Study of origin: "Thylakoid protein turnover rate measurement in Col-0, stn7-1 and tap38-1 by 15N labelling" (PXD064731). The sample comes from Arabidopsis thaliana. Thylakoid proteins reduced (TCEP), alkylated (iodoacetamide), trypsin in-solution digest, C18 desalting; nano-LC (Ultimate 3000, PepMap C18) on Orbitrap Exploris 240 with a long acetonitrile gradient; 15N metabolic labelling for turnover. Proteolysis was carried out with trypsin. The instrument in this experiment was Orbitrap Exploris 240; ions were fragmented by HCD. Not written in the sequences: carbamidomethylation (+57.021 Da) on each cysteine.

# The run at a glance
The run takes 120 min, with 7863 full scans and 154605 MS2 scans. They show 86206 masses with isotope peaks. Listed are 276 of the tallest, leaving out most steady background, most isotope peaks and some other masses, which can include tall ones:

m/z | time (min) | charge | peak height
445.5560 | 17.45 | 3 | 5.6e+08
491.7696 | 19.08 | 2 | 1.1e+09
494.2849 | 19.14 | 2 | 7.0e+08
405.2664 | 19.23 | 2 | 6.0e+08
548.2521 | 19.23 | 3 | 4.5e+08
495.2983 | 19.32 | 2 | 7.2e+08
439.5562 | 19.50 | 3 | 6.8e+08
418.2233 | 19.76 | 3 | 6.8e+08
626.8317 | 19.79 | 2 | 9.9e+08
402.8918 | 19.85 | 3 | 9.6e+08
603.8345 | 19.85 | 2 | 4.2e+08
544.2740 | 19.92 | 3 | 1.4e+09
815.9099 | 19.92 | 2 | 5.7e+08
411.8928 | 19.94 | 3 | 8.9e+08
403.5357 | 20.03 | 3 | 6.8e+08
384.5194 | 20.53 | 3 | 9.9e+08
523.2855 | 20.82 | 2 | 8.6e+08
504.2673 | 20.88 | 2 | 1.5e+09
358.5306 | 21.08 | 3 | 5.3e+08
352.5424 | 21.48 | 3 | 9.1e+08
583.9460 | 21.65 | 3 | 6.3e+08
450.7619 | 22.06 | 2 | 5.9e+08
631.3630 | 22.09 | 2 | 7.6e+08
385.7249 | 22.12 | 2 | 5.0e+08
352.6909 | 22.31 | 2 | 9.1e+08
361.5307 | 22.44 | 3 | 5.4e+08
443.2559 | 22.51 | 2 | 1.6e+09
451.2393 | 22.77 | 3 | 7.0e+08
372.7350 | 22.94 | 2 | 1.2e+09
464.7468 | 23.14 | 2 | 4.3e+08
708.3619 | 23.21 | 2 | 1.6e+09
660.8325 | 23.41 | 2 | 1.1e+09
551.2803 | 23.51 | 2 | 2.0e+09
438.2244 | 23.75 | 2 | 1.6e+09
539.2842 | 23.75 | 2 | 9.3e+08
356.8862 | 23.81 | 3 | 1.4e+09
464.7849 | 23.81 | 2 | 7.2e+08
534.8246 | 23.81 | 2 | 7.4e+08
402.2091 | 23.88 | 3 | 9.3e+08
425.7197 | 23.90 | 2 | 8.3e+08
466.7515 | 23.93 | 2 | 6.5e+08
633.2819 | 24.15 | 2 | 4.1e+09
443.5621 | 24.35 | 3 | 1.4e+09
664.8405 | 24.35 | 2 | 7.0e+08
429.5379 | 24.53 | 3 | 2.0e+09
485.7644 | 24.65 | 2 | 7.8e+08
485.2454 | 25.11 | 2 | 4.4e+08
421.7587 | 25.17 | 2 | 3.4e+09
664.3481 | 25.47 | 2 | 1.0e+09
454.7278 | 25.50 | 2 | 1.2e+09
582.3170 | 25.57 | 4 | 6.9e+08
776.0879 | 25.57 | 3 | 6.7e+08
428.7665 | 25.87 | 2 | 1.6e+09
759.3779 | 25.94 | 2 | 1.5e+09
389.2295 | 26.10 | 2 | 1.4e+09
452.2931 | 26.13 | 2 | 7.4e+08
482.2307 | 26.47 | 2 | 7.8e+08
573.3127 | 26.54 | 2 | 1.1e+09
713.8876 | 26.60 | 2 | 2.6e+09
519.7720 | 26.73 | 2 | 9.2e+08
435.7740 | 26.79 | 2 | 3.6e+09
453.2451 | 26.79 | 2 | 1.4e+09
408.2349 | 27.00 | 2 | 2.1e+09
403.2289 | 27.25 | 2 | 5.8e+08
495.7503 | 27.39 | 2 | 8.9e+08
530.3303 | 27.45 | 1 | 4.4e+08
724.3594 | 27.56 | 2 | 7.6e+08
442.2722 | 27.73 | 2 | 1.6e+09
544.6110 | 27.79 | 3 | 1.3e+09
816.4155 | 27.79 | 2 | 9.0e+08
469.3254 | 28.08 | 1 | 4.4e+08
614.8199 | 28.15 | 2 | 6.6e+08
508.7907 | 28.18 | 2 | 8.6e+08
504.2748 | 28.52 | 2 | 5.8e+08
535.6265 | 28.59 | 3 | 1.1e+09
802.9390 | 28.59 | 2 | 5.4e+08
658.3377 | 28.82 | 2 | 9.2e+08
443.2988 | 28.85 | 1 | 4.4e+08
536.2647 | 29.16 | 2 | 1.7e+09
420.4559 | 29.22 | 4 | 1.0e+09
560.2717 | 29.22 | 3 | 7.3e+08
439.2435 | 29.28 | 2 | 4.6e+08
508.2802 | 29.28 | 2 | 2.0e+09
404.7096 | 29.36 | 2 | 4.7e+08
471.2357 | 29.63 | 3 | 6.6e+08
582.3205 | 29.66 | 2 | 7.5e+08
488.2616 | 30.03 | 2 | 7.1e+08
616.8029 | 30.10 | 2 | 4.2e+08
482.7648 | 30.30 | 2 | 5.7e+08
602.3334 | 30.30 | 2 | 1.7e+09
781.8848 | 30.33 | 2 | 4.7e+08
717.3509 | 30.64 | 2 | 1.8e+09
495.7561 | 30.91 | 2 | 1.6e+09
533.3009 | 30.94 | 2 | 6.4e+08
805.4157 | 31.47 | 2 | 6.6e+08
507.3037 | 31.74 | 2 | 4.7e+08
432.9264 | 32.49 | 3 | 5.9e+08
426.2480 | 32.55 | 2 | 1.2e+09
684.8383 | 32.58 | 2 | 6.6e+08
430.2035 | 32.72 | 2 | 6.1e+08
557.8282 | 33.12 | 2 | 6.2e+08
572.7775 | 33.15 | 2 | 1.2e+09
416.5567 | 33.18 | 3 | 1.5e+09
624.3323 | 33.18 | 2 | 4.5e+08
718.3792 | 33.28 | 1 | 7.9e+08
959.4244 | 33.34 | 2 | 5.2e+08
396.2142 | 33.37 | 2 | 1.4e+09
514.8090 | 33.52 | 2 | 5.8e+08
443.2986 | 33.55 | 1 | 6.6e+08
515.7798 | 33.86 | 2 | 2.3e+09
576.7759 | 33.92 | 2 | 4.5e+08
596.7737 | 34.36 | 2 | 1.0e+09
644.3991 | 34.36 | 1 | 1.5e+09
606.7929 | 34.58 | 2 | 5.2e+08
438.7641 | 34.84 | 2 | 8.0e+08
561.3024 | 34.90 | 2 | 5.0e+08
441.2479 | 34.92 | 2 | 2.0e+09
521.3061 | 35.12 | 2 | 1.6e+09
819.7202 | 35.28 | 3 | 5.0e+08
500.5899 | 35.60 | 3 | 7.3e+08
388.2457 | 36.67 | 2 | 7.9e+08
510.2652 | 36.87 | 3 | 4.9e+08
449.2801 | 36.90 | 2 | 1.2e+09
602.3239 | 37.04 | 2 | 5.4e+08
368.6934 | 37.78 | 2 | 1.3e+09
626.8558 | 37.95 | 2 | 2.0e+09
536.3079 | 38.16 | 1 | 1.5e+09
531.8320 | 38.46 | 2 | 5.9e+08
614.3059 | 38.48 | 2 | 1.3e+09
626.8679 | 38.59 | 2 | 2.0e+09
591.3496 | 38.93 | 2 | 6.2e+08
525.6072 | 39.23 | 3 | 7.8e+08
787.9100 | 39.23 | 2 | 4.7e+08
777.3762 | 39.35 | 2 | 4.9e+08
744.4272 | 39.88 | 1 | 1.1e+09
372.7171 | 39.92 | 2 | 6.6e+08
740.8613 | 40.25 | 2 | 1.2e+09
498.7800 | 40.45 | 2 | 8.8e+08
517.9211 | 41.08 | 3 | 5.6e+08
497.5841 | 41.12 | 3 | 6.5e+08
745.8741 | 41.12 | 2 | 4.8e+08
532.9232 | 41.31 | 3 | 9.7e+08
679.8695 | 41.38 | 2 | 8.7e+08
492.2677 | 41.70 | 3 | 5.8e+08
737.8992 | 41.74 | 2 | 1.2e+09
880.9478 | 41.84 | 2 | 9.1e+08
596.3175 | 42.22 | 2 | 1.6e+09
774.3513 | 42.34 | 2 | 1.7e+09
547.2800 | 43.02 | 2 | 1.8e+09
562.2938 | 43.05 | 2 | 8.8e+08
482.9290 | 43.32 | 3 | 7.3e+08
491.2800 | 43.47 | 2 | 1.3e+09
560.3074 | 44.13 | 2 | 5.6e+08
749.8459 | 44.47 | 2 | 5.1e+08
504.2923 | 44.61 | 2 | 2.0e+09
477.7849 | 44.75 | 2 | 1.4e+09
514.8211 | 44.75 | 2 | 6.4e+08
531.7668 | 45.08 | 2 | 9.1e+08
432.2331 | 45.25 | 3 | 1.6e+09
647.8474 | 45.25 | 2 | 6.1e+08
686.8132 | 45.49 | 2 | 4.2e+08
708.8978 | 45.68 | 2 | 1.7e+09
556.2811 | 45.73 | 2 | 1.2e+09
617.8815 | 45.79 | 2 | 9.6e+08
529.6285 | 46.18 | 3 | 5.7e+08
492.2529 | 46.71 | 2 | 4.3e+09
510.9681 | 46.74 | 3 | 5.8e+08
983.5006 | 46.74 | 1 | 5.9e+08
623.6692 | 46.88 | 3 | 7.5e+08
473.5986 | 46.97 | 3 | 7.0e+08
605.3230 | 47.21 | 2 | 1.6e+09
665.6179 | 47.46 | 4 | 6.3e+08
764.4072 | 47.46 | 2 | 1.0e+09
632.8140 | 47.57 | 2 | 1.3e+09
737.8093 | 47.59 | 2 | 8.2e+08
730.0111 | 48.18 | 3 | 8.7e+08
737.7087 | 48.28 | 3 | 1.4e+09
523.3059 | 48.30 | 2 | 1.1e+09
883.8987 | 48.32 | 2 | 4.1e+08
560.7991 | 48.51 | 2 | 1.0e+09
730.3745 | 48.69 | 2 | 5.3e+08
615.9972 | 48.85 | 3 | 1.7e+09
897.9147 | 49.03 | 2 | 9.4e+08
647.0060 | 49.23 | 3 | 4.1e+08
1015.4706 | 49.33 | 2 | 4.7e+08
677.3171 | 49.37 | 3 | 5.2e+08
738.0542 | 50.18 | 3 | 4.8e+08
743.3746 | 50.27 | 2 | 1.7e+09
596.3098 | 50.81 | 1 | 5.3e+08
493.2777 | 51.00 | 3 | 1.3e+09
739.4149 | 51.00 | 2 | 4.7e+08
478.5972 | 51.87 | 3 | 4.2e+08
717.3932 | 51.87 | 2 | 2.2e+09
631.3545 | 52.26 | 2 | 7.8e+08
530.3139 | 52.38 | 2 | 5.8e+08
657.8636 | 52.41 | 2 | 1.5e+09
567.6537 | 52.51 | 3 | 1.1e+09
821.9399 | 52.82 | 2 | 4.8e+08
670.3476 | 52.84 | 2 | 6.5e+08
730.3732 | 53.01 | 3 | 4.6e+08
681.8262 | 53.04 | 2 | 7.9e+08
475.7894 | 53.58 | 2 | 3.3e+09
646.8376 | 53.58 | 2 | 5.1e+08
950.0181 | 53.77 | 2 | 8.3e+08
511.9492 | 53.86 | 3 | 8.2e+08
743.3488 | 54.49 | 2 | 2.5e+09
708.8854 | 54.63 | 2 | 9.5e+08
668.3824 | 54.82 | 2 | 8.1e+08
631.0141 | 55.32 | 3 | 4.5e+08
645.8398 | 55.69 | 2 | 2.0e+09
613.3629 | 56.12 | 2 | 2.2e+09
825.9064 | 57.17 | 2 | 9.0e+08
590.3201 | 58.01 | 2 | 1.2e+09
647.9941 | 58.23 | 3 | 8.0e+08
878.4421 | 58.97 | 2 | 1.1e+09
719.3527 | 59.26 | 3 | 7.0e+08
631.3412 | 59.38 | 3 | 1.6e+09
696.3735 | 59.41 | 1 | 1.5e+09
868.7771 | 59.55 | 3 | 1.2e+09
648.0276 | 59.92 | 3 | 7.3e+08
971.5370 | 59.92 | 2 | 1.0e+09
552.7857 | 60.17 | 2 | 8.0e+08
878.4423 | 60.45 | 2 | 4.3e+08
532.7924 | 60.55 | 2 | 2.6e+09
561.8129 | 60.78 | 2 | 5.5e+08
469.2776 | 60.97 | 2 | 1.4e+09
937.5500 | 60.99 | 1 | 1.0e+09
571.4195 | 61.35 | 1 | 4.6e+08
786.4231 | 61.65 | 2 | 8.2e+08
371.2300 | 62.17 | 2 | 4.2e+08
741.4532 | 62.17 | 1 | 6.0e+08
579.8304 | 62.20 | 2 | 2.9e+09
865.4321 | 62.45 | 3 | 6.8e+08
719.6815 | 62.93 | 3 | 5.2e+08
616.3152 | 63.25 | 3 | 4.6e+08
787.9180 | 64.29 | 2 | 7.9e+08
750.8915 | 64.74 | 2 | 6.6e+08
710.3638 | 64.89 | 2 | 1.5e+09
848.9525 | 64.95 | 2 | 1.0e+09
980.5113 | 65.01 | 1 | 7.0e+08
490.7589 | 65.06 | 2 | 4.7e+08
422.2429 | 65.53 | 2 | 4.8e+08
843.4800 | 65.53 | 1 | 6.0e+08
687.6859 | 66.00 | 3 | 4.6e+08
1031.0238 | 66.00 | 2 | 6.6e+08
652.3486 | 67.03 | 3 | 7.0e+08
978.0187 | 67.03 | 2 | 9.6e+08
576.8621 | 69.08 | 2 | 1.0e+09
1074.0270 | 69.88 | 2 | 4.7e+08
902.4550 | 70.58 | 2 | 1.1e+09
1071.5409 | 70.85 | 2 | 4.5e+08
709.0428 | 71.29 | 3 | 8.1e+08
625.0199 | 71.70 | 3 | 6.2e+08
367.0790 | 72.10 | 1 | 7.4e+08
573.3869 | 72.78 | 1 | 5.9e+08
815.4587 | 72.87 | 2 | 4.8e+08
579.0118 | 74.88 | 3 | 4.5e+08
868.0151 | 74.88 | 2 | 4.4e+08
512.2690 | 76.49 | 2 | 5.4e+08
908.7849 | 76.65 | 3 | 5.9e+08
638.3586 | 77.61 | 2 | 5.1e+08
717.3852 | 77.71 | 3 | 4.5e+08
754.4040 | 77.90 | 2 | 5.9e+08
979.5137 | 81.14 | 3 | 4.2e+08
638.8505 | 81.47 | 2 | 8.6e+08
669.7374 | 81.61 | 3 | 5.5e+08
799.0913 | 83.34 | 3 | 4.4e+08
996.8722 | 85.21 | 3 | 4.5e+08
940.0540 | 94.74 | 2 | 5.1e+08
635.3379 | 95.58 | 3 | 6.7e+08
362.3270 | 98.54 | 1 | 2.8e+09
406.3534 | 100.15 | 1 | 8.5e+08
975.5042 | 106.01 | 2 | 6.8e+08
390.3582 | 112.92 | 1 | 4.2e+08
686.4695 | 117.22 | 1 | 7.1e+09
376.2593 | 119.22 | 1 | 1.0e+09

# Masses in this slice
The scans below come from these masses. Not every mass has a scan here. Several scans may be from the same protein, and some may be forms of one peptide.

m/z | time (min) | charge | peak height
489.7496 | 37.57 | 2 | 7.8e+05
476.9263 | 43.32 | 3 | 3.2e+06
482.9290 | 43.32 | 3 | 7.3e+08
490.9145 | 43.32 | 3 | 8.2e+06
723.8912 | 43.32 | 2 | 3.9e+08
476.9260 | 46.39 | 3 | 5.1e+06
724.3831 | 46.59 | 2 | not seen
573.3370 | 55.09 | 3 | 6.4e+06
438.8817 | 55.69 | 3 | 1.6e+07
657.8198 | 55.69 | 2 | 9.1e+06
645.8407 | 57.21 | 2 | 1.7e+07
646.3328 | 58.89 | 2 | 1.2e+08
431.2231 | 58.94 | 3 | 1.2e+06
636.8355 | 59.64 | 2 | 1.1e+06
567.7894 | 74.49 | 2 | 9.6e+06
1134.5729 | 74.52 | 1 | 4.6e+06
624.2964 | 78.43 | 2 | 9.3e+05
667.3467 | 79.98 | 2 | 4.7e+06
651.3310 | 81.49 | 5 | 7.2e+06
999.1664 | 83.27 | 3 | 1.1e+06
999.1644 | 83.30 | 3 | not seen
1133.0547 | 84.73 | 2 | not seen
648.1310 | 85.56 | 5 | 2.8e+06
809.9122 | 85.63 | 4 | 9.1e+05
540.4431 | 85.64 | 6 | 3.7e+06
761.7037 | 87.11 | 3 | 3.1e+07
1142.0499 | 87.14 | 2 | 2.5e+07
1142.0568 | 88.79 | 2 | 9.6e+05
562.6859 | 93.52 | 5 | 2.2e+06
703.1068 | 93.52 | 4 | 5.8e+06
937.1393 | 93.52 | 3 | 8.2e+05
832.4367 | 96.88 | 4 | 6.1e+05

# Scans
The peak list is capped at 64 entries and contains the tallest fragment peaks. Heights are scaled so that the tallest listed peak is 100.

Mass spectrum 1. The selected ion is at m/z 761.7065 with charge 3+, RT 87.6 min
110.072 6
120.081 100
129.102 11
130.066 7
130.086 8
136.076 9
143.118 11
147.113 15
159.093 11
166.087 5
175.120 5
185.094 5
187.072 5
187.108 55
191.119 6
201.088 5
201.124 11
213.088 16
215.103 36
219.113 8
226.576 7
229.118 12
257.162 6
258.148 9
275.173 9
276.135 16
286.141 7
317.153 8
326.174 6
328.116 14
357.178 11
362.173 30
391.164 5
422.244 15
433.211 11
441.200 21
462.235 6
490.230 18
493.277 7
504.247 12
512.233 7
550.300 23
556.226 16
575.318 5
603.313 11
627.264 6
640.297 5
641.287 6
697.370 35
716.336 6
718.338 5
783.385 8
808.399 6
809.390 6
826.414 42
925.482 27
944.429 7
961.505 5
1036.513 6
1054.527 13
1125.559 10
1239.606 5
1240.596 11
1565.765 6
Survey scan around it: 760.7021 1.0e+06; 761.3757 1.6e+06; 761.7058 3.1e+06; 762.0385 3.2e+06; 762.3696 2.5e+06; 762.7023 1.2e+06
Assigned peaks: imm F at 120.081; a2 at 187.108; y7 at 826.414; b2 at 215.103; y6 at 697.370; b3 at 362.173; y8 at 925.482; y5 at 550.300; internal IDPD at 441.200; b5 at 490.230; internal FQ at 276.135; internal DP at 213.088; y1 at 147.113; y3 at 422.244; internal DPD at 328.116; y9 at 1054.527; internal ID at 229.118; y1-H2O at 129.102; internal AGID at 357.178; internal ID-CO at 201.124; b4 at 433.211; y11 at 1240.596; b6 at 603.313; y10 at 1125.559; y2 at 275.173; y2-NH3 at 258.148; y1-NH3 at 130.086; internal FA at 219.113; y14++ at 783.385; y4 at 493.277; internal GID at 286.141; internal FA-CO at 191.119; y2-H2O at 257.162; internal IDP at 326.174; a5 at 462.235; y14 at 1565.765; y7-NH3 at 809.390; y7-H2O at 808.399; y9-H2O at 1036.513; b7 at 718.338; internal AQ[+0.9840] at 201.088; internal DP-CO at 185.094; a6 at 575.318; internal DA at 187.072
Putative peptide: DVFAGIDPDLDAQ[+0.9840]VEFGAFQK
Confidence in the match: 95%

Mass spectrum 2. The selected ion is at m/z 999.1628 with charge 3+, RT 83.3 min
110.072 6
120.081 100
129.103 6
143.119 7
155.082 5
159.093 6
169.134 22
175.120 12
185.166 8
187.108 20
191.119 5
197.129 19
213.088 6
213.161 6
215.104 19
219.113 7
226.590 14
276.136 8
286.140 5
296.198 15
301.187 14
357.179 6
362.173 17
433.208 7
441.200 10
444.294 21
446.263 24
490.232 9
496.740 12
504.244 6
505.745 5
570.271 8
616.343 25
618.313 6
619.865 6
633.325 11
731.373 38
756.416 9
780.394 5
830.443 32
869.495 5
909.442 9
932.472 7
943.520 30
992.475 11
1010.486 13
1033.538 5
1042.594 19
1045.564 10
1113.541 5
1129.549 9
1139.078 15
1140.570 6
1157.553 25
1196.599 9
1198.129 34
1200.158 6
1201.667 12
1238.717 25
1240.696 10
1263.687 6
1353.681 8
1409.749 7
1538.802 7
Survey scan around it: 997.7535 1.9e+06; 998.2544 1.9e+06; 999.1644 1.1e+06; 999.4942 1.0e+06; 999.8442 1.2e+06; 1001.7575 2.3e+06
Assigned peaks: imm F at 120.081; y4 at 446.263; a2 at 187.108; b2 at 215.104; b3 at 362.173; y21++ at 1139.078; internal IDPD at 441.200; b5 at 490.232; y22++ at 1196.599; internal FAG at 276.136; y13 at 1409.749; b4 at 433.208; y14 at 1538.802; y1-H2O at 129.103; y6 at 618.313; internal QVEF at 504.244; internal QVE at 357.179; internal GID at 286.140
Putative peptide: DVFAGIDPDLDAQVEFGAFQKLGDPTTK picked at isotope +1
Confidence in the match: 90%

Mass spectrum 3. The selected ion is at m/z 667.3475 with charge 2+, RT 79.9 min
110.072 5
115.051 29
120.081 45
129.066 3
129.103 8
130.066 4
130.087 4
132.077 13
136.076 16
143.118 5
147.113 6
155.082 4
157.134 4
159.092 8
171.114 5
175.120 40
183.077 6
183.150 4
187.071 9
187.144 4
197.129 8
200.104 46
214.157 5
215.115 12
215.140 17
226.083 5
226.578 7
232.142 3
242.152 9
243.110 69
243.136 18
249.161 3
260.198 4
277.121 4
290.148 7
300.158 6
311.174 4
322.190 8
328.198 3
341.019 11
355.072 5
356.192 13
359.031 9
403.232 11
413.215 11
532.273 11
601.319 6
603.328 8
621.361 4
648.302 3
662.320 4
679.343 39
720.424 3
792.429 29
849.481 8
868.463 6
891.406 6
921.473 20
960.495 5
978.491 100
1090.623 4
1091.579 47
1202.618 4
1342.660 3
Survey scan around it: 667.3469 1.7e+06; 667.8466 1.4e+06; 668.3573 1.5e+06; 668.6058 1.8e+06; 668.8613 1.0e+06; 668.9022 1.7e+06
Assigned peaks: y8 at 978.491; b2 at 243.110; y9 at 1091.579; imm F at 120.081; y1 at 175.120; y5 at 679.343; y6 at 792.429; b1 at 115.051; y7 at 921.473; internal EI at 243.136; internal EI-CO at 215.140; b3 at 356.192; a2 at 215.115; y4 at 532.273; y3 at 403.232; b4 at 413.215; internal GE at 187.071; internal QL at 242.152; y2 at 290.148; y10-H2O++ at 601.319; internal LGE at 300.158; b2-NH3 at 226.083; internal QL-CO at 214.157; internal LG at 171.114; internal LG-CO at 143.118; y10-NH3 at 1202.618; internal FE at 277.121; y5-NH3 at 662.320; a3 at 328.198
Putative peptide: [+43.0058]-AQLGEIFELDR
Confidence in the match: 85%

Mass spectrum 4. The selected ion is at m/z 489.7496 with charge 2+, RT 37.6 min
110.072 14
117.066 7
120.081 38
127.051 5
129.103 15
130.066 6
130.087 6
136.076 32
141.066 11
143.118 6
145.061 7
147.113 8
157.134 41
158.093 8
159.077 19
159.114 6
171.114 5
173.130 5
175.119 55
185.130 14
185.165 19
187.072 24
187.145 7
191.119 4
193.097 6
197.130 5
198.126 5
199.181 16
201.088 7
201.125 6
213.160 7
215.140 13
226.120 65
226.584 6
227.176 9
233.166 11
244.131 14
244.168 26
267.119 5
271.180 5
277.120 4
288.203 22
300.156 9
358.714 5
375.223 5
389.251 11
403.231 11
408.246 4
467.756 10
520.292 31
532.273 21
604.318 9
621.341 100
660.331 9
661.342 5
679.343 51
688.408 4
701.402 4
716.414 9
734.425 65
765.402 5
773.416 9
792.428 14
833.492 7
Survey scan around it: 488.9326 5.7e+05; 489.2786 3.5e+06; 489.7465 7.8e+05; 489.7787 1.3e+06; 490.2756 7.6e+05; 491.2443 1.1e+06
Against scan 3, this peptide measures about 355.20 Da lighter. Recurring here: scan 3's y1, y3, y4, y5 and y6.
Assigned peaks: y1 at 175.119; y5 at 679.343; imm F at 120.081; b2 at 187.072; y4 at 532.273; a2 at 159.077; y6 at 792.428; y3 at 403.231; b3 at 300.156; y1-NH3 at 158.093
Putative peptide: GEIFELDR
Confidence in the match: 98%

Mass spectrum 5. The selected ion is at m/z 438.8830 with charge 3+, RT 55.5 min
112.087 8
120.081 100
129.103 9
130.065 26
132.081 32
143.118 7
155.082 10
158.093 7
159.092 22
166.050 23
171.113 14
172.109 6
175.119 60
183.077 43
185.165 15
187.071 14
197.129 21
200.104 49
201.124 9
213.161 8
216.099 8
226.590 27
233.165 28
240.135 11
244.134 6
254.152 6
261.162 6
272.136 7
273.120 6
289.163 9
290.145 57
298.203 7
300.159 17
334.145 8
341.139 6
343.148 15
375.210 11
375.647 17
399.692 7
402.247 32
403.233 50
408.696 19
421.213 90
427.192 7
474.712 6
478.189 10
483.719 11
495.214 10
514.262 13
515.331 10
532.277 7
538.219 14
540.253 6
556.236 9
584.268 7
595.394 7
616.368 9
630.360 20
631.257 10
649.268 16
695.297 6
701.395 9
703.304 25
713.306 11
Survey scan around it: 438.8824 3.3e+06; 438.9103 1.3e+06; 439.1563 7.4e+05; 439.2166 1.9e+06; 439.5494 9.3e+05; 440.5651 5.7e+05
Against scan 3, this peptide measures about 19.05 Da lighter. Shared peaks include scan 3's y1, y2 and y3.
Assigned peaks: imm F at 120.081; y1 at 175.119; y2 at 290.145; y3 at 403.233; b2 at 200.104; b2-NH3 at 183.077; internal IF-CO at 233.165; y5 at 703.304; y6++ at 408.696; internal LGE at 300.159; y5-H2O++ at 343.148; internal GE at 187.071; internal LG at 171.113; y4-H2O at 538.219; y4 at 556.236; imm R-NH3 at 112.087; internal LG-CO at 143.118; y2-H2O at 272.136; y1-NH3 at 158.093; y6-H2O++ at 399.692; internal IF at 261.162; y2-NH3 at 273.120; a2 at 172.109
Putative peptide: AQLGEIFELDR, carrying an aluminium ion in place of three protons (+23.958 Da) at an undetermined site
Confidence in the match: 90%

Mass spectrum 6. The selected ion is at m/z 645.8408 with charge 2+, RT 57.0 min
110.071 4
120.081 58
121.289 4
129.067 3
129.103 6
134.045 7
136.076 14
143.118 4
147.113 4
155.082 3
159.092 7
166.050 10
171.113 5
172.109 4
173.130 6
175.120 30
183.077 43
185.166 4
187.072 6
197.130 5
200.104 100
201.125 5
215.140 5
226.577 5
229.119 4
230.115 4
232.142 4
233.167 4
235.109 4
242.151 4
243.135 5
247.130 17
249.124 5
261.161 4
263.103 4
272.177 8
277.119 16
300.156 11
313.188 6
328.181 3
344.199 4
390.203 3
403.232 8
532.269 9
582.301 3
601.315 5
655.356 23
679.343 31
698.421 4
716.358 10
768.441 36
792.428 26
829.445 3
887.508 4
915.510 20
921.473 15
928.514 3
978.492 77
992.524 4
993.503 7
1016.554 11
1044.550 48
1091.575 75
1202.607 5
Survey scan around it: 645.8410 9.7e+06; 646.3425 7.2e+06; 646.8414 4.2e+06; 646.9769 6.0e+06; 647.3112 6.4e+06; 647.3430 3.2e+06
Compared with scan 5, this peptide measures about 23.96 Da lighter. Recurring here: that scan's b2, y1 and y3. Shifted by that mass: that scan's y4 to 532.269, y5 to 679.343.
Assigned peaks: b2 at 200.104; y8 at 978.492; y9 at 1091.575; imm F at 120.081; b2-NH3 at 183.077; y5 at 679.343; y1 at 175.120; y6 at 792.428; internal FE at 277.119; y7 at 921.473; internal LGE at 300.156; y4 at 532.269; y3 at 403.232; b3 at 313.188; internal GE at 187.072; internal FE-CO at 249.124; internal LG at 171.113; internal EI-CO at 215.140; internal LD-CO at 201.125; internal EI at 243.135; y10-H2O++ at 601.315; y10-NH3 at 1202.607; internal IF at 261.161; internal IF-CO at 233.167; a2 at 172.109; internal LD at 229.119; internal LG-CO at 143.118; internal QL at 242.151; internal EIF at 390.203
Putative peptide: AQLGEIFELDR
Confidence in the match: 99%

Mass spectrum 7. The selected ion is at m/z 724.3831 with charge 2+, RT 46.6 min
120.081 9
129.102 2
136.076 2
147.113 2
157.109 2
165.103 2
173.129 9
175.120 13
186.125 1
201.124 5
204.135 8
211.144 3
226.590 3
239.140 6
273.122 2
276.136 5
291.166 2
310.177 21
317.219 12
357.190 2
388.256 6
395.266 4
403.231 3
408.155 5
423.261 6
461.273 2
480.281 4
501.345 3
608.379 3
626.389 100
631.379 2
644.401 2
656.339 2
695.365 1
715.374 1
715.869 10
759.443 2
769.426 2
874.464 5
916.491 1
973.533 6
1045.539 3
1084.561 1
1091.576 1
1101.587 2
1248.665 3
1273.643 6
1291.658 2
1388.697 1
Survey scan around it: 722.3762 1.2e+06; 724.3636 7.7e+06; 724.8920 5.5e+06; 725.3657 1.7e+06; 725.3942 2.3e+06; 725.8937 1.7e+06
Relative to scan 6, the neutral mass is about 157.08 Da heavier. The peaks in common include scan 6's y1, y3 and y9. Moved by the same mass: that scan's b2 to 357.190 (b3 here).
Assigned peaks: y1 at 175.120; precursor-NH3++ at 715.869; imm F at 120.081; b11 at 1273.643; b9 at 1045.539; y3 at 403.231; y11 at 1291.658; b6 at 656.339; y1-H2O at 157.109; b7 at 769.426; b3 at 357.190; y2-NH3 at 273.122; precursor-H2O++ at 715.374; y9 at 1091.576; b8 at 916.491
Putative peptide: RAQ[+0.9840]LGEIFELDR
Confidence in the match: 98%

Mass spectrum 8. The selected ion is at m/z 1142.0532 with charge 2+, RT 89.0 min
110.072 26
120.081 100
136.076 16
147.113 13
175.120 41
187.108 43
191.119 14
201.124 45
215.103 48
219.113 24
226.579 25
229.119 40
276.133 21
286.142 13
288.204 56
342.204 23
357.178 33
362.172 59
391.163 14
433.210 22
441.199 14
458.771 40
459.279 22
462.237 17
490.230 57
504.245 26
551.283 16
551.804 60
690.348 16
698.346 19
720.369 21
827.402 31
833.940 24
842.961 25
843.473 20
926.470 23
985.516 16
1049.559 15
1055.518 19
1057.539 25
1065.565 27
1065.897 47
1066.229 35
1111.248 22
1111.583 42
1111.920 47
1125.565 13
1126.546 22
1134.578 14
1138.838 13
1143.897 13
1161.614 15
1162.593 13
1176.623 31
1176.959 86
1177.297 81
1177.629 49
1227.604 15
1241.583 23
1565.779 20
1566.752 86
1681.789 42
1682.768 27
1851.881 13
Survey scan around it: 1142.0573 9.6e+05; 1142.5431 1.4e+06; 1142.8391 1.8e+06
Same neutral mass as scan 1, in a different charge state. A modification may sit on another residue here, which would move the fragments between the two sites. Shared peaks include scan 1's b2, b3, b4, b5, y1, y10 and y14.
Assigned peaks: imm F at 120.081; b3 at 362.172; b5 at 490.230; b2 at 215.103; a2 at 187.108; internal QVE at 357.178; y7 at 827.402; internal QVEF at 504.245; y8 at 926.470; b4 at 433.210; internal FAG at 276.133; y14 at 1565.779; y6 at 698.346; a5 at 462.237; y5 at 551.283; internal IDPD at 441.199; internal GID at 286.142; y10 at 1125.565; y1 at 147.113
Putative peptide: DVFAGIDPDLDAQVEFGAFQ[+0.9840]K
Confidence in the match: 95%

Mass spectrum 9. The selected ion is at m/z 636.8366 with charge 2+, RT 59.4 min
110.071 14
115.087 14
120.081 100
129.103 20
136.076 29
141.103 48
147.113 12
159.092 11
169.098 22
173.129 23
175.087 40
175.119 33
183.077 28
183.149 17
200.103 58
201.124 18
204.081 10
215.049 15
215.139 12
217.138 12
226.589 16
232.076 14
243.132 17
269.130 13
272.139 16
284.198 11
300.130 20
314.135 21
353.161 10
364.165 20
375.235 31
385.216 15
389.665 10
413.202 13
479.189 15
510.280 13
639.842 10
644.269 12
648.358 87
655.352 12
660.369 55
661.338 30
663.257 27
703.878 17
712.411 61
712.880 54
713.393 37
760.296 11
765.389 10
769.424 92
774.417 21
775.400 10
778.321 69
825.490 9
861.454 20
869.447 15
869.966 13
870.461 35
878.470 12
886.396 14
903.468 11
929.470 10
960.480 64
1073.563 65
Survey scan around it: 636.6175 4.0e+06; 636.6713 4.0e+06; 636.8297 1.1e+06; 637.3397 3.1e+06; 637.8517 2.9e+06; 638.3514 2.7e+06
Against scan 6, the neutral mass is about 18.01 Da lighter. The peaks in common include scan 6's b2 and y1. Moved by the same mass: scan 6's y3 to 385.216, y5 to 661.338, y6 to 774.417, y7 to 903.468, y8 to 960.480.
Assigned peaks: imm F at 120.081; y9 at 1073.563; y8 at 960.480; b2 at 200.103; y1 at 175.119; y5 at 661.338; b2-NH3 at 183.077; y6 at 774.417; y2 at 272.139; y3 at 385.216; y7 at 903.468
Putative peptide: AQLGEIFELD[-18.0106]R
Confidence in the match: 90%

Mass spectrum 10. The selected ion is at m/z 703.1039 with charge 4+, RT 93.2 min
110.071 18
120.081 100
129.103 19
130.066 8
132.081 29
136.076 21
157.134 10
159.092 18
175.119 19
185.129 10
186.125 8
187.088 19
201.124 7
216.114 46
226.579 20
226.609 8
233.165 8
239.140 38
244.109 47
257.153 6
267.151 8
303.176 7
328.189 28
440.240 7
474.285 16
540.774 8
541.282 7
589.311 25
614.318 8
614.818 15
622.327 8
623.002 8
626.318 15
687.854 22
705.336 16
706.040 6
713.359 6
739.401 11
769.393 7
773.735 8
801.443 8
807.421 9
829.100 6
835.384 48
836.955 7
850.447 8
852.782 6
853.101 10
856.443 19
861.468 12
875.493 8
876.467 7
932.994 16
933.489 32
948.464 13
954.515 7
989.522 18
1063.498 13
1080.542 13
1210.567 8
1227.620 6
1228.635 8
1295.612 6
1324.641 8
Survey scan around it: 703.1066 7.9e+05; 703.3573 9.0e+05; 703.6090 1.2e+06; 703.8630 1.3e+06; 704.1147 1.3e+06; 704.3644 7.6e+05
Assigned peaks: imm F at 120.081; b2 at 244.109; a2 at 216.114; y8 at 933.489; y11++ at 687.854; y1 at 175.119; imm H at 110.071; imm W at 159.092; y5 at 626.318; y9 at 1080.542; y6 at 739.401; y10-NH3 at 1210.567; y9++ at 540.774; y10++ at 614.318; y4 at 440.240; y7 at 876.467; y3 at 303.176; y10 at 1227.620
Putative peptide: GWFTFGHASFALLFFFGHIWHGAR
Confidence in the match: 90%

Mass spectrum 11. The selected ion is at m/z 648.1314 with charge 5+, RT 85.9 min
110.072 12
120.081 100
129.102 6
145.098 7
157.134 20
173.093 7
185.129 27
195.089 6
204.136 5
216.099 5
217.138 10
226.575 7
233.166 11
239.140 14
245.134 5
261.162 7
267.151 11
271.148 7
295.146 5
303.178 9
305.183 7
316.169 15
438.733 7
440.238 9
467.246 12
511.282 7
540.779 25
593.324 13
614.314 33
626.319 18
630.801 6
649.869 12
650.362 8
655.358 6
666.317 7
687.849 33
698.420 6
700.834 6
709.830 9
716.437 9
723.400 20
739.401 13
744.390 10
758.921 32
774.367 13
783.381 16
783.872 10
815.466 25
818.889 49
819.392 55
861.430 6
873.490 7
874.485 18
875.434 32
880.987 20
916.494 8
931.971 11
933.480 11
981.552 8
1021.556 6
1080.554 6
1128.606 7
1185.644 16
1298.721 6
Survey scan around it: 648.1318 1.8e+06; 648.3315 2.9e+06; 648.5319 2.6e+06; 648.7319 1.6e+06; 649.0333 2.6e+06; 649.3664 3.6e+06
Relative to scan 10, the neutral mass is about 427.23 Da heavier. Recurring here: scan 10's y4, y5, y6, y8, y9, y9++, y10++ and y11++.
Assigned peaks: imm F at 120.081; b15++ 13C at 819.392; b15++ at 818.889; y10++ at 614.314; y11++ at 687.849; b16++ at 875.434; y9++ at 540.779; y5 at 626.319; y6 at 739.401; b14-H2O++ at 774.367; y8++ at 467.246; imm H at 110.072; y8 at 933.480; internal FF-CO at 267.151; internal LF-CO at 233.166; b17++ at 931.971; y12++ at 744.390; b13++ at 709.830; y3 at 303.178; y4 at 440.238; b12++ at 666.317; y7++ at 438.733; internal LF at 261.162; y9 at 1080.554; internal GH at 195.089; b11++ at 630.801; b13-H2O++ at 700.834; internal FF at 295.146
Putative peptide: SSPRGWFTFGHASFALLFFFGHIWHGAR
Confidence in the match: 99%
Likely interfering peptide: LAMLAFLGFVVQHNVTGK (3+, m/z 649.03): b2 at 185.129; y2 at 204.136; y3 at 305.183; b3 at 316.169; y6 at 655.358; y9 at 981.552; y11 at 1185.644; y12 at 1298.721

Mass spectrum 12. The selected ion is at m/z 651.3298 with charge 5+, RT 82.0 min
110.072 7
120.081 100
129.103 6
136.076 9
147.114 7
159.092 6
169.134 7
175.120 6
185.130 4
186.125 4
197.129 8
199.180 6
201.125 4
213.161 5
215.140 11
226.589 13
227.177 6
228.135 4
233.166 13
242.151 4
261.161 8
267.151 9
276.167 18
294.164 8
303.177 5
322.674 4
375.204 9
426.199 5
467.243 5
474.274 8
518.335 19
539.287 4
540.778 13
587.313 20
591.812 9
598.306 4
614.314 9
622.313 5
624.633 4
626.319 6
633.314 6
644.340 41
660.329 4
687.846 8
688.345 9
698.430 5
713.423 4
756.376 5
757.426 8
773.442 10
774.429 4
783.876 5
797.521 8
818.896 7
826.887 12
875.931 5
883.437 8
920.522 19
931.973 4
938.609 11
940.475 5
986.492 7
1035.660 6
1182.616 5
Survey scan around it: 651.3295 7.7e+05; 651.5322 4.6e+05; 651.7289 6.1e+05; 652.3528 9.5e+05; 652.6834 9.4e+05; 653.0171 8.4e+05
Assigned peaks: imm F at 120.081; y9++ at 540.778; b15++ at 826.887; y11++ 13C at 688.345; y10++ at 614.314; b16++ at 883.437; y11++ at 687.846; imm H at 110.072; imm W at 159.092; y5 at 626.319; y1 at 175.120; y8++ at 467.243; y3 at 303.177; b11+++ at 426.199; internal PRGW[+15.9949]F at 660.329
Putative peptide: SSPRGW[+15.9949]FTFGHASFALLFFFGHIWHGAR
Confidence in the match: 35%

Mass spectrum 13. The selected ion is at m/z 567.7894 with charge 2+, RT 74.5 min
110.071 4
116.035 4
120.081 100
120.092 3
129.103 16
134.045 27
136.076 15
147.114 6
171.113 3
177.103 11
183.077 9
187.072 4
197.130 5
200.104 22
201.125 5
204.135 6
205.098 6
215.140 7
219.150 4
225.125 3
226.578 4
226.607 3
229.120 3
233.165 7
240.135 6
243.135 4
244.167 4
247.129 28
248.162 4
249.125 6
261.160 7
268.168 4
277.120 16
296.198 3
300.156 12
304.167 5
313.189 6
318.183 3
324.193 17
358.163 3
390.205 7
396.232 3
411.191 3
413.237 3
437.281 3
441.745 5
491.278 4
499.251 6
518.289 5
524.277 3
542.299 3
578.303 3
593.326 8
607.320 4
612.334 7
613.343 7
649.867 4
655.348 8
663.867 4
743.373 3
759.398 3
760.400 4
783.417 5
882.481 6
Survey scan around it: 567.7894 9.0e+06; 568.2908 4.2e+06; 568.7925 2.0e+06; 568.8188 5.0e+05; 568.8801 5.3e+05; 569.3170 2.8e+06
Compared with scan 6, the neutral mass is about 156.10 Da lighter. The peaks in common include scan 6's b2 and b3. Shifted by that mass: scan 6's y3 to 247.129 (y2 here).
Assigned peaks: imm F at 120.081; y2 at 247.129; y1 at 134.045; b2 at 200.104; internal FE at 277.120; internal LGE at 300.156; b2-NH3 at 183.077; internal IF at 261.160; internal IF-CO at 233.165; internal EIF at 390.205; internal EI-CO at 215.140; b6 at 612.334; b5 at 499.251; internal FE-CO at 249.125; b3 at 313.189; y1-H2O at 116.035; internal GE at 187.072; internal EI at 243.135; y3-H2O at 358.163; y2-H2O at 229.120; internal EI-H2O at 225.125; internal LGEI at 413.237; b7 at 759.398; internal LG at 171.113
Putative peptide: AQLGEIFELD
Confidence in the match: 99%

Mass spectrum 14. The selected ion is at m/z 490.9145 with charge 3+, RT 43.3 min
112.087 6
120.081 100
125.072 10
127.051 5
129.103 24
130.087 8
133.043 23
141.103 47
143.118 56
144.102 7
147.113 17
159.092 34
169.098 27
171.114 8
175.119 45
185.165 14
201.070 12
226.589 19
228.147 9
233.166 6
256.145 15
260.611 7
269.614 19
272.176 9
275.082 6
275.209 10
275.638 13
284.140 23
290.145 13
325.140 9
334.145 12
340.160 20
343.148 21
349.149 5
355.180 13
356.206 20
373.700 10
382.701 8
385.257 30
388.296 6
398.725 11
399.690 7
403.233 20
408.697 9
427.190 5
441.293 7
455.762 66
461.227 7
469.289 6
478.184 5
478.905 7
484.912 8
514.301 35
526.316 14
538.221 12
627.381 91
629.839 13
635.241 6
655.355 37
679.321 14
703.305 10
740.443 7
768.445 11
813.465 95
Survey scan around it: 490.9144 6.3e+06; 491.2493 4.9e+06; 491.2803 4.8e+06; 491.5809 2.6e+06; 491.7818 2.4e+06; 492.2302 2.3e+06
Compared with scan 5, this peptide measures about 156.09 Da heavier. The peaks in common include that scan's y1, y2, y3, y5 and y6++. Moved by the same mass: that scan's b2 to 356.206 (b3 here).
Assigned peaks: imm F at 120.081; y1 at 175.119; b6 at 655.355; y5-H2O++ at 343.148; b3 at 356.206; y3 at 403.233; y4-H2O++ at 269.614; b5 at 526.316; y2 at 290.145; y4-H2O at 538.221; b7 at 768.445; y5 at 703.305; b2 at 228.147; y6++ at 408.697; precursor-H2O+++ at 484.912; a4 at 441.293; y6-H2O++ at 399.690; a7 at 740.443; imm R-NH3 at 112.087; b4 at 469.289
Putative peptide: RAQLGEIFELDR, carrying an aluminium ion in place of three protons (+23.958 Da) at an undetermined site
Confidence in the match: 90%

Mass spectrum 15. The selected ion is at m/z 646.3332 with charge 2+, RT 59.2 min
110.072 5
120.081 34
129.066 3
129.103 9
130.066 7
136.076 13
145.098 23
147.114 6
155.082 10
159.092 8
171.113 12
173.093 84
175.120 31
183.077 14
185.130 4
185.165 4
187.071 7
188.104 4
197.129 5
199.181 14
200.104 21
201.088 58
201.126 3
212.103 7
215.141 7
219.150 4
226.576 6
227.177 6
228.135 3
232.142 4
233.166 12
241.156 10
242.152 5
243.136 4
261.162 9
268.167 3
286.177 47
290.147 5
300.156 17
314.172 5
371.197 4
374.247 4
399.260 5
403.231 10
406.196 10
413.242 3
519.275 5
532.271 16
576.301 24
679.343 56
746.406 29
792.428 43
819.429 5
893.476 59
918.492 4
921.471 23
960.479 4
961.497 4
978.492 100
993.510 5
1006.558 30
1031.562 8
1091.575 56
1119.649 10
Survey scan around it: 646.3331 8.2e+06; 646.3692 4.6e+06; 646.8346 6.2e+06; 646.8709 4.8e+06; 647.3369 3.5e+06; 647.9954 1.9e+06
Against scan 6, this peptide measures about 0.98 Da heavier. Shared peaks include that scan's y1, y3, y4, y5, y6, y7, y8 and y9. Moved by the same mass: scan 6's b2 to 201.088, b3 to 314.172.
Assigned peaks: y8 at 978.492; a2 at 173.093; b2 at 201.088; y5 at 679.343; y9 at 1091.575; a3 at 286.177; y6 at 792.428; imm F at 120.081; y1 at 175.120; y7 at 921.471; internal Q[+0.9840]LG at 300.156; y4 at 532.271; b2-H2O at 183.077; internal LG at 171.113; internal IF-CO at 233.166; y3 at 403.231; internal IF at 261.162; internal Q[+0.9840]L-CO at 215.141; internal GE at 187.071; y2 at 290.147; b3 at 314.172; b4 at 371.197; internal Q[+0.9840]L at 243.136; y8-H2O at 960.479; internal LGEI at 413.242
Putative peptide: AQ[+0.9840]LGEIFELDR
Confidence in the match: 98%

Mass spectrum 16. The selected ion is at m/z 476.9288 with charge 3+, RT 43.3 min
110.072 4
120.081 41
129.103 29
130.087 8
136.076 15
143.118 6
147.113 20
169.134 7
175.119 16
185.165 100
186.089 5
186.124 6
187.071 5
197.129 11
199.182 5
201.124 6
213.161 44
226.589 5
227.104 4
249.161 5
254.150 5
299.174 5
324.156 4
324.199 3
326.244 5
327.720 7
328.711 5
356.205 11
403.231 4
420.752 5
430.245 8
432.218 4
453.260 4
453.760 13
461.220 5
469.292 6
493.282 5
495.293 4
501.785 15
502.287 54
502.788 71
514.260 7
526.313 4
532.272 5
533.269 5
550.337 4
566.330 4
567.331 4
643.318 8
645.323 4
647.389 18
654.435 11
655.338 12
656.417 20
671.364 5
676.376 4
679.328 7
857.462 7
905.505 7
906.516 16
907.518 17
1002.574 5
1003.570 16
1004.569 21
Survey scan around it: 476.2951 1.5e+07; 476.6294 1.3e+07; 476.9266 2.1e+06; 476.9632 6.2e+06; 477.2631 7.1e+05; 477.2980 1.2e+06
Assigned peaks: imm F at 120.081; y1 at 175.119; b3 at 356.205; y4-H2O at 514.260; b4 at 469.292; y4 at 532.272; y3 at 403.231; b5 at 526.313
Putative peptide: RAQLGE[-18.0106]IFELDR
Confidence in the match: 30%
Competing matches: RAQLGEIFE[-18.0106]LDR, probability 5%
Positional isomers that this scan does not fully resolve.

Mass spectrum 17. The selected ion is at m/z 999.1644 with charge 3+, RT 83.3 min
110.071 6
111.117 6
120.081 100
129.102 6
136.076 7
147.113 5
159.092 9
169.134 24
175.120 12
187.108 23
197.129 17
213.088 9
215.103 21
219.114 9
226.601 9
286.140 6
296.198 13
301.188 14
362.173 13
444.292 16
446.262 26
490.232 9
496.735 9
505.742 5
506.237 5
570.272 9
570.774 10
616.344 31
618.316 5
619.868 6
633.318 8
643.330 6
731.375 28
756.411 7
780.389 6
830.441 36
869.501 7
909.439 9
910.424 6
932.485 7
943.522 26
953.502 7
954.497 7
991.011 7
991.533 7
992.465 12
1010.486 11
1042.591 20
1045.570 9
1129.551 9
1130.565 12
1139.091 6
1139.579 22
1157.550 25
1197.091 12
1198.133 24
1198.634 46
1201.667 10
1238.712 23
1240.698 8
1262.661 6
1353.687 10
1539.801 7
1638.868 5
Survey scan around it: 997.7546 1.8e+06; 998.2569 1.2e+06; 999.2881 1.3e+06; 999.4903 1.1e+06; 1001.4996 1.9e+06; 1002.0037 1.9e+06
Assigned peaks: imm F at 120.081; y4 at 446.262; a2 at 187.108; y21++ at 1139.579; b2 at 215.103; b3 at 362.173; y22++ at 1197.091; y21-H2O++ at 1130.565; b5 at 490.232; y1-H2O at 129.102; internal GID at 286.140; y6 at 618.316; y1 at 147.113; y15 at 1638.868
Putative peptide: DVFAGIDPDLDAQVEFGAFQ[+0.9840]KLGDPTTK
Confidence in the match: 35%
Competing matches: DVFAGIDPDLDAQ[+0.9840]VEFGAFQKLGDPTTK, probability 35%; DVFAGIDPDLDAQVEFGAFQKLGDPTTK picked at isotope +1, probability 5%

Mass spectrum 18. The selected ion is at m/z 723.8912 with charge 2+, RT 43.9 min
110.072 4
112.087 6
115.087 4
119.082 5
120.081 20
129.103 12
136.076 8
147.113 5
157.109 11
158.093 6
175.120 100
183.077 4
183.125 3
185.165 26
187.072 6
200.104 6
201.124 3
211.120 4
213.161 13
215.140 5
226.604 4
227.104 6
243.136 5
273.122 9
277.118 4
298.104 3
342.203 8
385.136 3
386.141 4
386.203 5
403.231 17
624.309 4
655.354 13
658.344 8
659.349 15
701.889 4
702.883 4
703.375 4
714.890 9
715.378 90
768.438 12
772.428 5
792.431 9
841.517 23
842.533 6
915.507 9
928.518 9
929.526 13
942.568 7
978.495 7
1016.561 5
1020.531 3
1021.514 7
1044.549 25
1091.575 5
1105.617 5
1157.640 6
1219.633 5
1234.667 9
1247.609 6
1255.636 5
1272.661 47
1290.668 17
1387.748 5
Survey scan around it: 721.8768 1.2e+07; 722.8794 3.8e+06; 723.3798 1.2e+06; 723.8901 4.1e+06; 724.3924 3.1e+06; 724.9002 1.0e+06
Relative to scan 7, the neutral mass is about 0.98 Da lighter. Recurring here: scan 7's y1, y3 and y9. Shifted by that mass: that scan's b6 to 655.354, b7 to 768.438, b8 to 915.507, b9 to 1044.549, b11 to 1272.661.
Assigned peaks: y1 at 175.120; precursor-NH3++ at 715.378; b11 at 1272.661; b9 at 1044.549; imm F at 120.081; y11 at 1290.668; y3 at 403.231; b6 at 655.354; b7 at 768.438; y1-H2O at 157.109; b8 at 915.507; precursor-H2O++ at 714.890; y6 at 792.431; y2-NH3 at 273.122; y8 at 978.495; y1-NH3 at 158.093; internal GE at 187.072; imm R-NH3 at 112.087; internal AQ at 200.104; b10 at 1157.640; internal EI at 243.136; y3-NH3 at 386.203; a9 at 1016.561; b11-NH3 at 1255.636; internal EI-CO at 215.140; y9 at 1091.575; y10 at 1219.633; b2-NH3 at 211.120; internal FE at 277.118
Putative peptide: RAQLGEIFELDR
Confidence in the match: 99%

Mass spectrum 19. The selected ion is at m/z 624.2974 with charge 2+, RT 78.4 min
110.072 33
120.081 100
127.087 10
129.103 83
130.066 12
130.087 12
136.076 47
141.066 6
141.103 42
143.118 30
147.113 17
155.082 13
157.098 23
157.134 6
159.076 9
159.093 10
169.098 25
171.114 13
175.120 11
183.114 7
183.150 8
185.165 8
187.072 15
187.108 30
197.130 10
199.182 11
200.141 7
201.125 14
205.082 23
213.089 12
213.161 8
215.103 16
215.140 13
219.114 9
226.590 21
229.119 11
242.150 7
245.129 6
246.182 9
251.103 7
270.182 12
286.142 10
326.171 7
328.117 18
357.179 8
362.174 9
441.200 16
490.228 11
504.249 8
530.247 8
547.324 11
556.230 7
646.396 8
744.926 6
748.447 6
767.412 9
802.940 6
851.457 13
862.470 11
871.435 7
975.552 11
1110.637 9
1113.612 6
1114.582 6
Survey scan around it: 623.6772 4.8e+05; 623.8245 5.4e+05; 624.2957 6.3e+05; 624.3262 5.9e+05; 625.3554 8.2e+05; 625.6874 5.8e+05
Against scan 8, the neutral mass is about 1035.51 Da lighter. Shared peaks include that scan's b2, b3 and b5.
Assigned peaks: imm F at 120.081; a2 at 187.108; y2 at 205.082; internal DPD at 328.117; internal IDPD at 441.200; b2 at 215.103; y2-H2O at 187.072; b5 at 490.228; internal GID at 286.142; b3 at 362.174; internal AGID at 357.179; y5 at 530.247; internal AGI at 242.150; internal IDP at 326.171
Putative peptide: DVFAGIDPDLDA
Confidence in the match: 75%

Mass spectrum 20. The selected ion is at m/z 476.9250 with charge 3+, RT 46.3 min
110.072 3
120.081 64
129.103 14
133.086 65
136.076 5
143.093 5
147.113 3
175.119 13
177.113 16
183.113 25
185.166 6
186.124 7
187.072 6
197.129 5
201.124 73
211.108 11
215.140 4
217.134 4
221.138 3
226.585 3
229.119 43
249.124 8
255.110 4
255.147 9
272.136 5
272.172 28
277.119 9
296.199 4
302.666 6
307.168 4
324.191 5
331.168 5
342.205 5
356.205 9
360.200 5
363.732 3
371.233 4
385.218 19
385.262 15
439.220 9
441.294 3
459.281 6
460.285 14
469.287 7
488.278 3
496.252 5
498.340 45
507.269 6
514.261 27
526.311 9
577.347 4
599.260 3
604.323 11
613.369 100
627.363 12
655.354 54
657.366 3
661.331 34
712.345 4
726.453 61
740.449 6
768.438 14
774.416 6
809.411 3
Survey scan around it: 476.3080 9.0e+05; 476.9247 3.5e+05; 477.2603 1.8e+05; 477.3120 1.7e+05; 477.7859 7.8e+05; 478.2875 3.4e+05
Against scan 18, this peptide measures about 18.01 Da lighter. The peaks in common include that scan's b6, b7 and y1. Moved by the same mass: scan 18's y3 to 385.218, y6 to 774.416.
Assigned peaks: imm F at 120.081; b6 at 655.354; y5 at 661.331; y4 at 514.261; y3 at 385.218; b7 at 768.438; y1 at 175.119; a6 at 627.363; b3 at 356.205; b5 at 526.311; b5-NH3++ at 255.147; y4-NH3++ at 249.124; b4 at 469.287; y6 at 774.416; y4-H2O at 496.252; y2 at 272.136; y5++ at 331.168; y2-NH3 at 255.110; a4 at 441.294
Putative peptide: RAQLGEIFELD[-18.0106]R
Confidence in the match: 90%

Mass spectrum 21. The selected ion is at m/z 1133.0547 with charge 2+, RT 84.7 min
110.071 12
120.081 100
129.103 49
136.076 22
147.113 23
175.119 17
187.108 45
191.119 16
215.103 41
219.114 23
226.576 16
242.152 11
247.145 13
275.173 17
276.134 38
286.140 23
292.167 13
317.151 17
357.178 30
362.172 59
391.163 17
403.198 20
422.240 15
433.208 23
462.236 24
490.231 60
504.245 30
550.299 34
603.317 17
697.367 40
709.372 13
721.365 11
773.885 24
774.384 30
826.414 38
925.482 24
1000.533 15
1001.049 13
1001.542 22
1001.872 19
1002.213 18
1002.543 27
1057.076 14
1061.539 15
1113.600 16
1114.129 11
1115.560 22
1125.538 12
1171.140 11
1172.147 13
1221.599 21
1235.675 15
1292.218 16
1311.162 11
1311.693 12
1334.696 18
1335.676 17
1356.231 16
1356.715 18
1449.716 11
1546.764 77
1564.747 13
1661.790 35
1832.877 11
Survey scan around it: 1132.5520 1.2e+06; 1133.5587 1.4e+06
Assigned peaks: imm F at 120.081; b5 at 490.231; b3 at 362.172; y1-H2O at 129.103; a2 at 187.108; b2 at 215.103; y6 at 697.367; y7 at 826.414; internal FAG at 276.134; y5 at 550.299; internal AGID at 357.178; y14++ at 774.384; y8 at 925.482; a5 at 462.236; b4 at 433.208; y1 at 147.113; internal GID at 286.140; y12 at 1335.676; y2 at 275.173; b6 at 603.317; y3 at 422.240; y17 at 1832.877; internal AGI at 242.152
Putative peptide: DVFAGIDPDLDAQ[-17.0265]VEFGAFQK
Confidence in the match: 35%

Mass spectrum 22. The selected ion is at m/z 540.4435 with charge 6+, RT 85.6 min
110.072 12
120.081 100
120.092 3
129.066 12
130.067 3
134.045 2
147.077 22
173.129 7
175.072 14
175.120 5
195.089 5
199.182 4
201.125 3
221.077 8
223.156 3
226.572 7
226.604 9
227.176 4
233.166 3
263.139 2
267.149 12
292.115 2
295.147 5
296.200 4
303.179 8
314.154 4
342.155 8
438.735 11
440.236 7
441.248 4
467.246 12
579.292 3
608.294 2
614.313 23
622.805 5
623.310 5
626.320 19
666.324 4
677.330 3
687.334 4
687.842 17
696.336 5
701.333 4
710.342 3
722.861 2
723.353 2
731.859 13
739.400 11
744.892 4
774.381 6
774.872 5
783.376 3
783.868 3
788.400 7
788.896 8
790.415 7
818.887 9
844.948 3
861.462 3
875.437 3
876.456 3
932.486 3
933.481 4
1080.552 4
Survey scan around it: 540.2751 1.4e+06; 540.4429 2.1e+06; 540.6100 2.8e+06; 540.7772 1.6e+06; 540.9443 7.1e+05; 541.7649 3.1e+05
Assigned peaks: imm F at 120.081; y10++ at 614.313; a2 at 147.077; y5 at 626.320; y11++ at 687.842; b2 at 175.072; internal FF-CO at 267.149; imm H at 110.072; y8++ at 467.246; internal GA at 129.066; y7++ at 438.735; y6 at 739.400; b15++ at 818.887; y3 at 303.179; internal FGH at 342.155; y4 at 440.236; internal GH at 195.089; y1 at 175.120; internal FF at 295.147; y9 at 1080.552; y8 at 933.481; internal LL-CO at 199.182; internal LL at 227.176; b13-NH3++ at 701.333; b12++ at 666.324; y7 at 876.456; b16++ at 875.437; b14++ at 783.376
Putative peptide: SSPRGWFTFGHASFALLFFFGHIWHGAR picked at isotope +1
Confidence in the match: 99%

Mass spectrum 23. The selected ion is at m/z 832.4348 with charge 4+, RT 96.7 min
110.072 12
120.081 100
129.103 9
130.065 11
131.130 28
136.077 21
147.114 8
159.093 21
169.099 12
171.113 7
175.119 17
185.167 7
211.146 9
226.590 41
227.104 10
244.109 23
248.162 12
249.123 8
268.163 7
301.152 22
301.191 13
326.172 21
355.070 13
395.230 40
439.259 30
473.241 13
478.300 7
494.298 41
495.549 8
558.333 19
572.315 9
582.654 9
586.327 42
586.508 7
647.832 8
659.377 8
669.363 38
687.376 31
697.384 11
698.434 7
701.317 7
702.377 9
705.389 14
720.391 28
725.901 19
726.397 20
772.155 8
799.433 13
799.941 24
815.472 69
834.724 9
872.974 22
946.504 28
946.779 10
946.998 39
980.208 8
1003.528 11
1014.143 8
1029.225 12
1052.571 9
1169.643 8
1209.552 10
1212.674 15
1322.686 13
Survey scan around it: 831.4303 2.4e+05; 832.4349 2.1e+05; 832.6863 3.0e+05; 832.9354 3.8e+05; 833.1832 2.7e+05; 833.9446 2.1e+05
Compared with scan 10, the neutral mass is about 517.32 Da heavier. The peaks in common include that scan's b2 and y1. Moved by the same mass, divided by the ion's charge: scan 10's y9++ to 799.433 (y13++ here), y10++ to 872.974 (y14++ here), y11++ to 946.504 (y15++ here).
Assigned peaks: imm F at 120.081; y15++ 13C at 946.998; y15++ at 946.504; y13++ 13C at 799.941; b2 at 244.109; y14++ at 872.974; imm W at 159.093; y12++ 13C at 726.397; y12++ at 725.901; y1 at 175.119; y13++ at 799.433; imm H at 110.072; y11++ at 697.384; b11 at 1209.552; y9++ at 572.315
Putative peptide: GWFTFGHASFALLFFFGHIWHGARTLFR
Confidence in the match: 90%

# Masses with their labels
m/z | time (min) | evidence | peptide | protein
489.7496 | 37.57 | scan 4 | GEIFELDR | psbB
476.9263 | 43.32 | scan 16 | RAQLGE[-18.0106]IFELDR (only a guess) | psbB, if the peptide is right
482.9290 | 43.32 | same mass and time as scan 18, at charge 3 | RAQLGEIFELDR | psbB
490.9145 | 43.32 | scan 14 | RAQLGEIFELDR and an aluminium ion in place of three protons (+23.958 Da), position not fixed by the fragments | psbB
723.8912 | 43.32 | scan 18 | RAQLGEIFELDR | psbB
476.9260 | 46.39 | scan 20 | RAQLGEIFELD[-18.0106]R | psbB
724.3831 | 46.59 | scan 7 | RAQ[+0.9840]LGEIFELDR | psbB
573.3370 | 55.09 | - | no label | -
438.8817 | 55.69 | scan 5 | AQLGEIFELDR + an aluminium ion in place of three protons (+23.958 Da) (site open) | psbB
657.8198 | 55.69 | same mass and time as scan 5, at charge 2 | AQLGEIFELDR, carrying an aluminium ion in place of three protons (+23.958 Da) at an undetermined site | psbB
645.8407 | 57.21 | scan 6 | AQLGEIFELDR | psbB
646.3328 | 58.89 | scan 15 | AQ[+0.9840]LGEIFELDR | psbB
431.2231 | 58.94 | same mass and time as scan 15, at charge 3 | AQ[+0.9840]LGEIFELDR | psbB
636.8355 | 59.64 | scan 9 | AQLGEIFELD[-18.0106]R | psbB
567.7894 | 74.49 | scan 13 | AQLGEIFELD | psbB
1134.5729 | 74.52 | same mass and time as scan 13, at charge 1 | AQLGEIFELD | psbB
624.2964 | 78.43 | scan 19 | DVFAGIDPDLDA (uncertain) | psbB, if the peptide is right
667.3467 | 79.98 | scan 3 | [+43.0058]-AQLGEIFELDR | psbB
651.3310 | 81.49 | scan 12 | SSPRGW[+15.9949]FTFGHASFALLFFFGHIWHGAR (only a guess) | psbB, if the peptide is right
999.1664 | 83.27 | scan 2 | DVFAGIDPDLDAQVEFGAFQKLGDPTTK picked at isotope +1 | psbB
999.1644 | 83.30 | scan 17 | DVFAGIDPDLDAQVEFGAFQ[+0.9840]KLGDPTTK (only a guess) | psbB, if the peptide is right
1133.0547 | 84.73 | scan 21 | DVFAGIDPDLDAQ[-17.0265]VEFGAFQK (only a guess) | psbB, if the peptide is right
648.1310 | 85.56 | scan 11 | SSPRGWFTFGHASFALLFFFGHIWHGAR | psbB
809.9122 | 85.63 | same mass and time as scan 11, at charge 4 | SSPRGWFTFGHASFALLFFFGHIWHGAR | psbB
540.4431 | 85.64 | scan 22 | SSPRGWFTFGHASFALLFFFGHIWHGAR picked at isotope +1 | psbB
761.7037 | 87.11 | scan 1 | DVFAGIDPDLDAQ[+0.9840]VEFGAFQK | psbB
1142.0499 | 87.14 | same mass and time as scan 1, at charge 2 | DVFAGIDPDLDAQ[+0.9840]VEFGAFQK | psbB
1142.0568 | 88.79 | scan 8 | DVFAGIDPDLDAQVEFGAFQ[+0.9840]K | psbB
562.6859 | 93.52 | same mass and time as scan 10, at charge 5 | GWFTFGHASFALLFFFGHIWHGAR | psbB
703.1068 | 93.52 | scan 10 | GWFTFGHASFALLFFFGHIWHGAR | psbB
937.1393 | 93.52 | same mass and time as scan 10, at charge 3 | GWFTFGHASFALLFFFGHIWHGAR | psbB
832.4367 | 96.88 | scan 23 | GWFTFGHASFALLFFFGHIWHGARTLFR | psbB

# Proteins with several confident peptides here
- Scans 1, 2, 3, 4, 5, 6, 7, 8, 9, 10, 11, 13, 14, 15, 18, 20, 22 and 23: 9 peptides of Photosystem II CP47 reaction center protein (psbB, P56777). These scans cover residues 423-434 and 445-504 of its 508 residues. Scans 12, 16, 17, 19 and 21 may belong here too.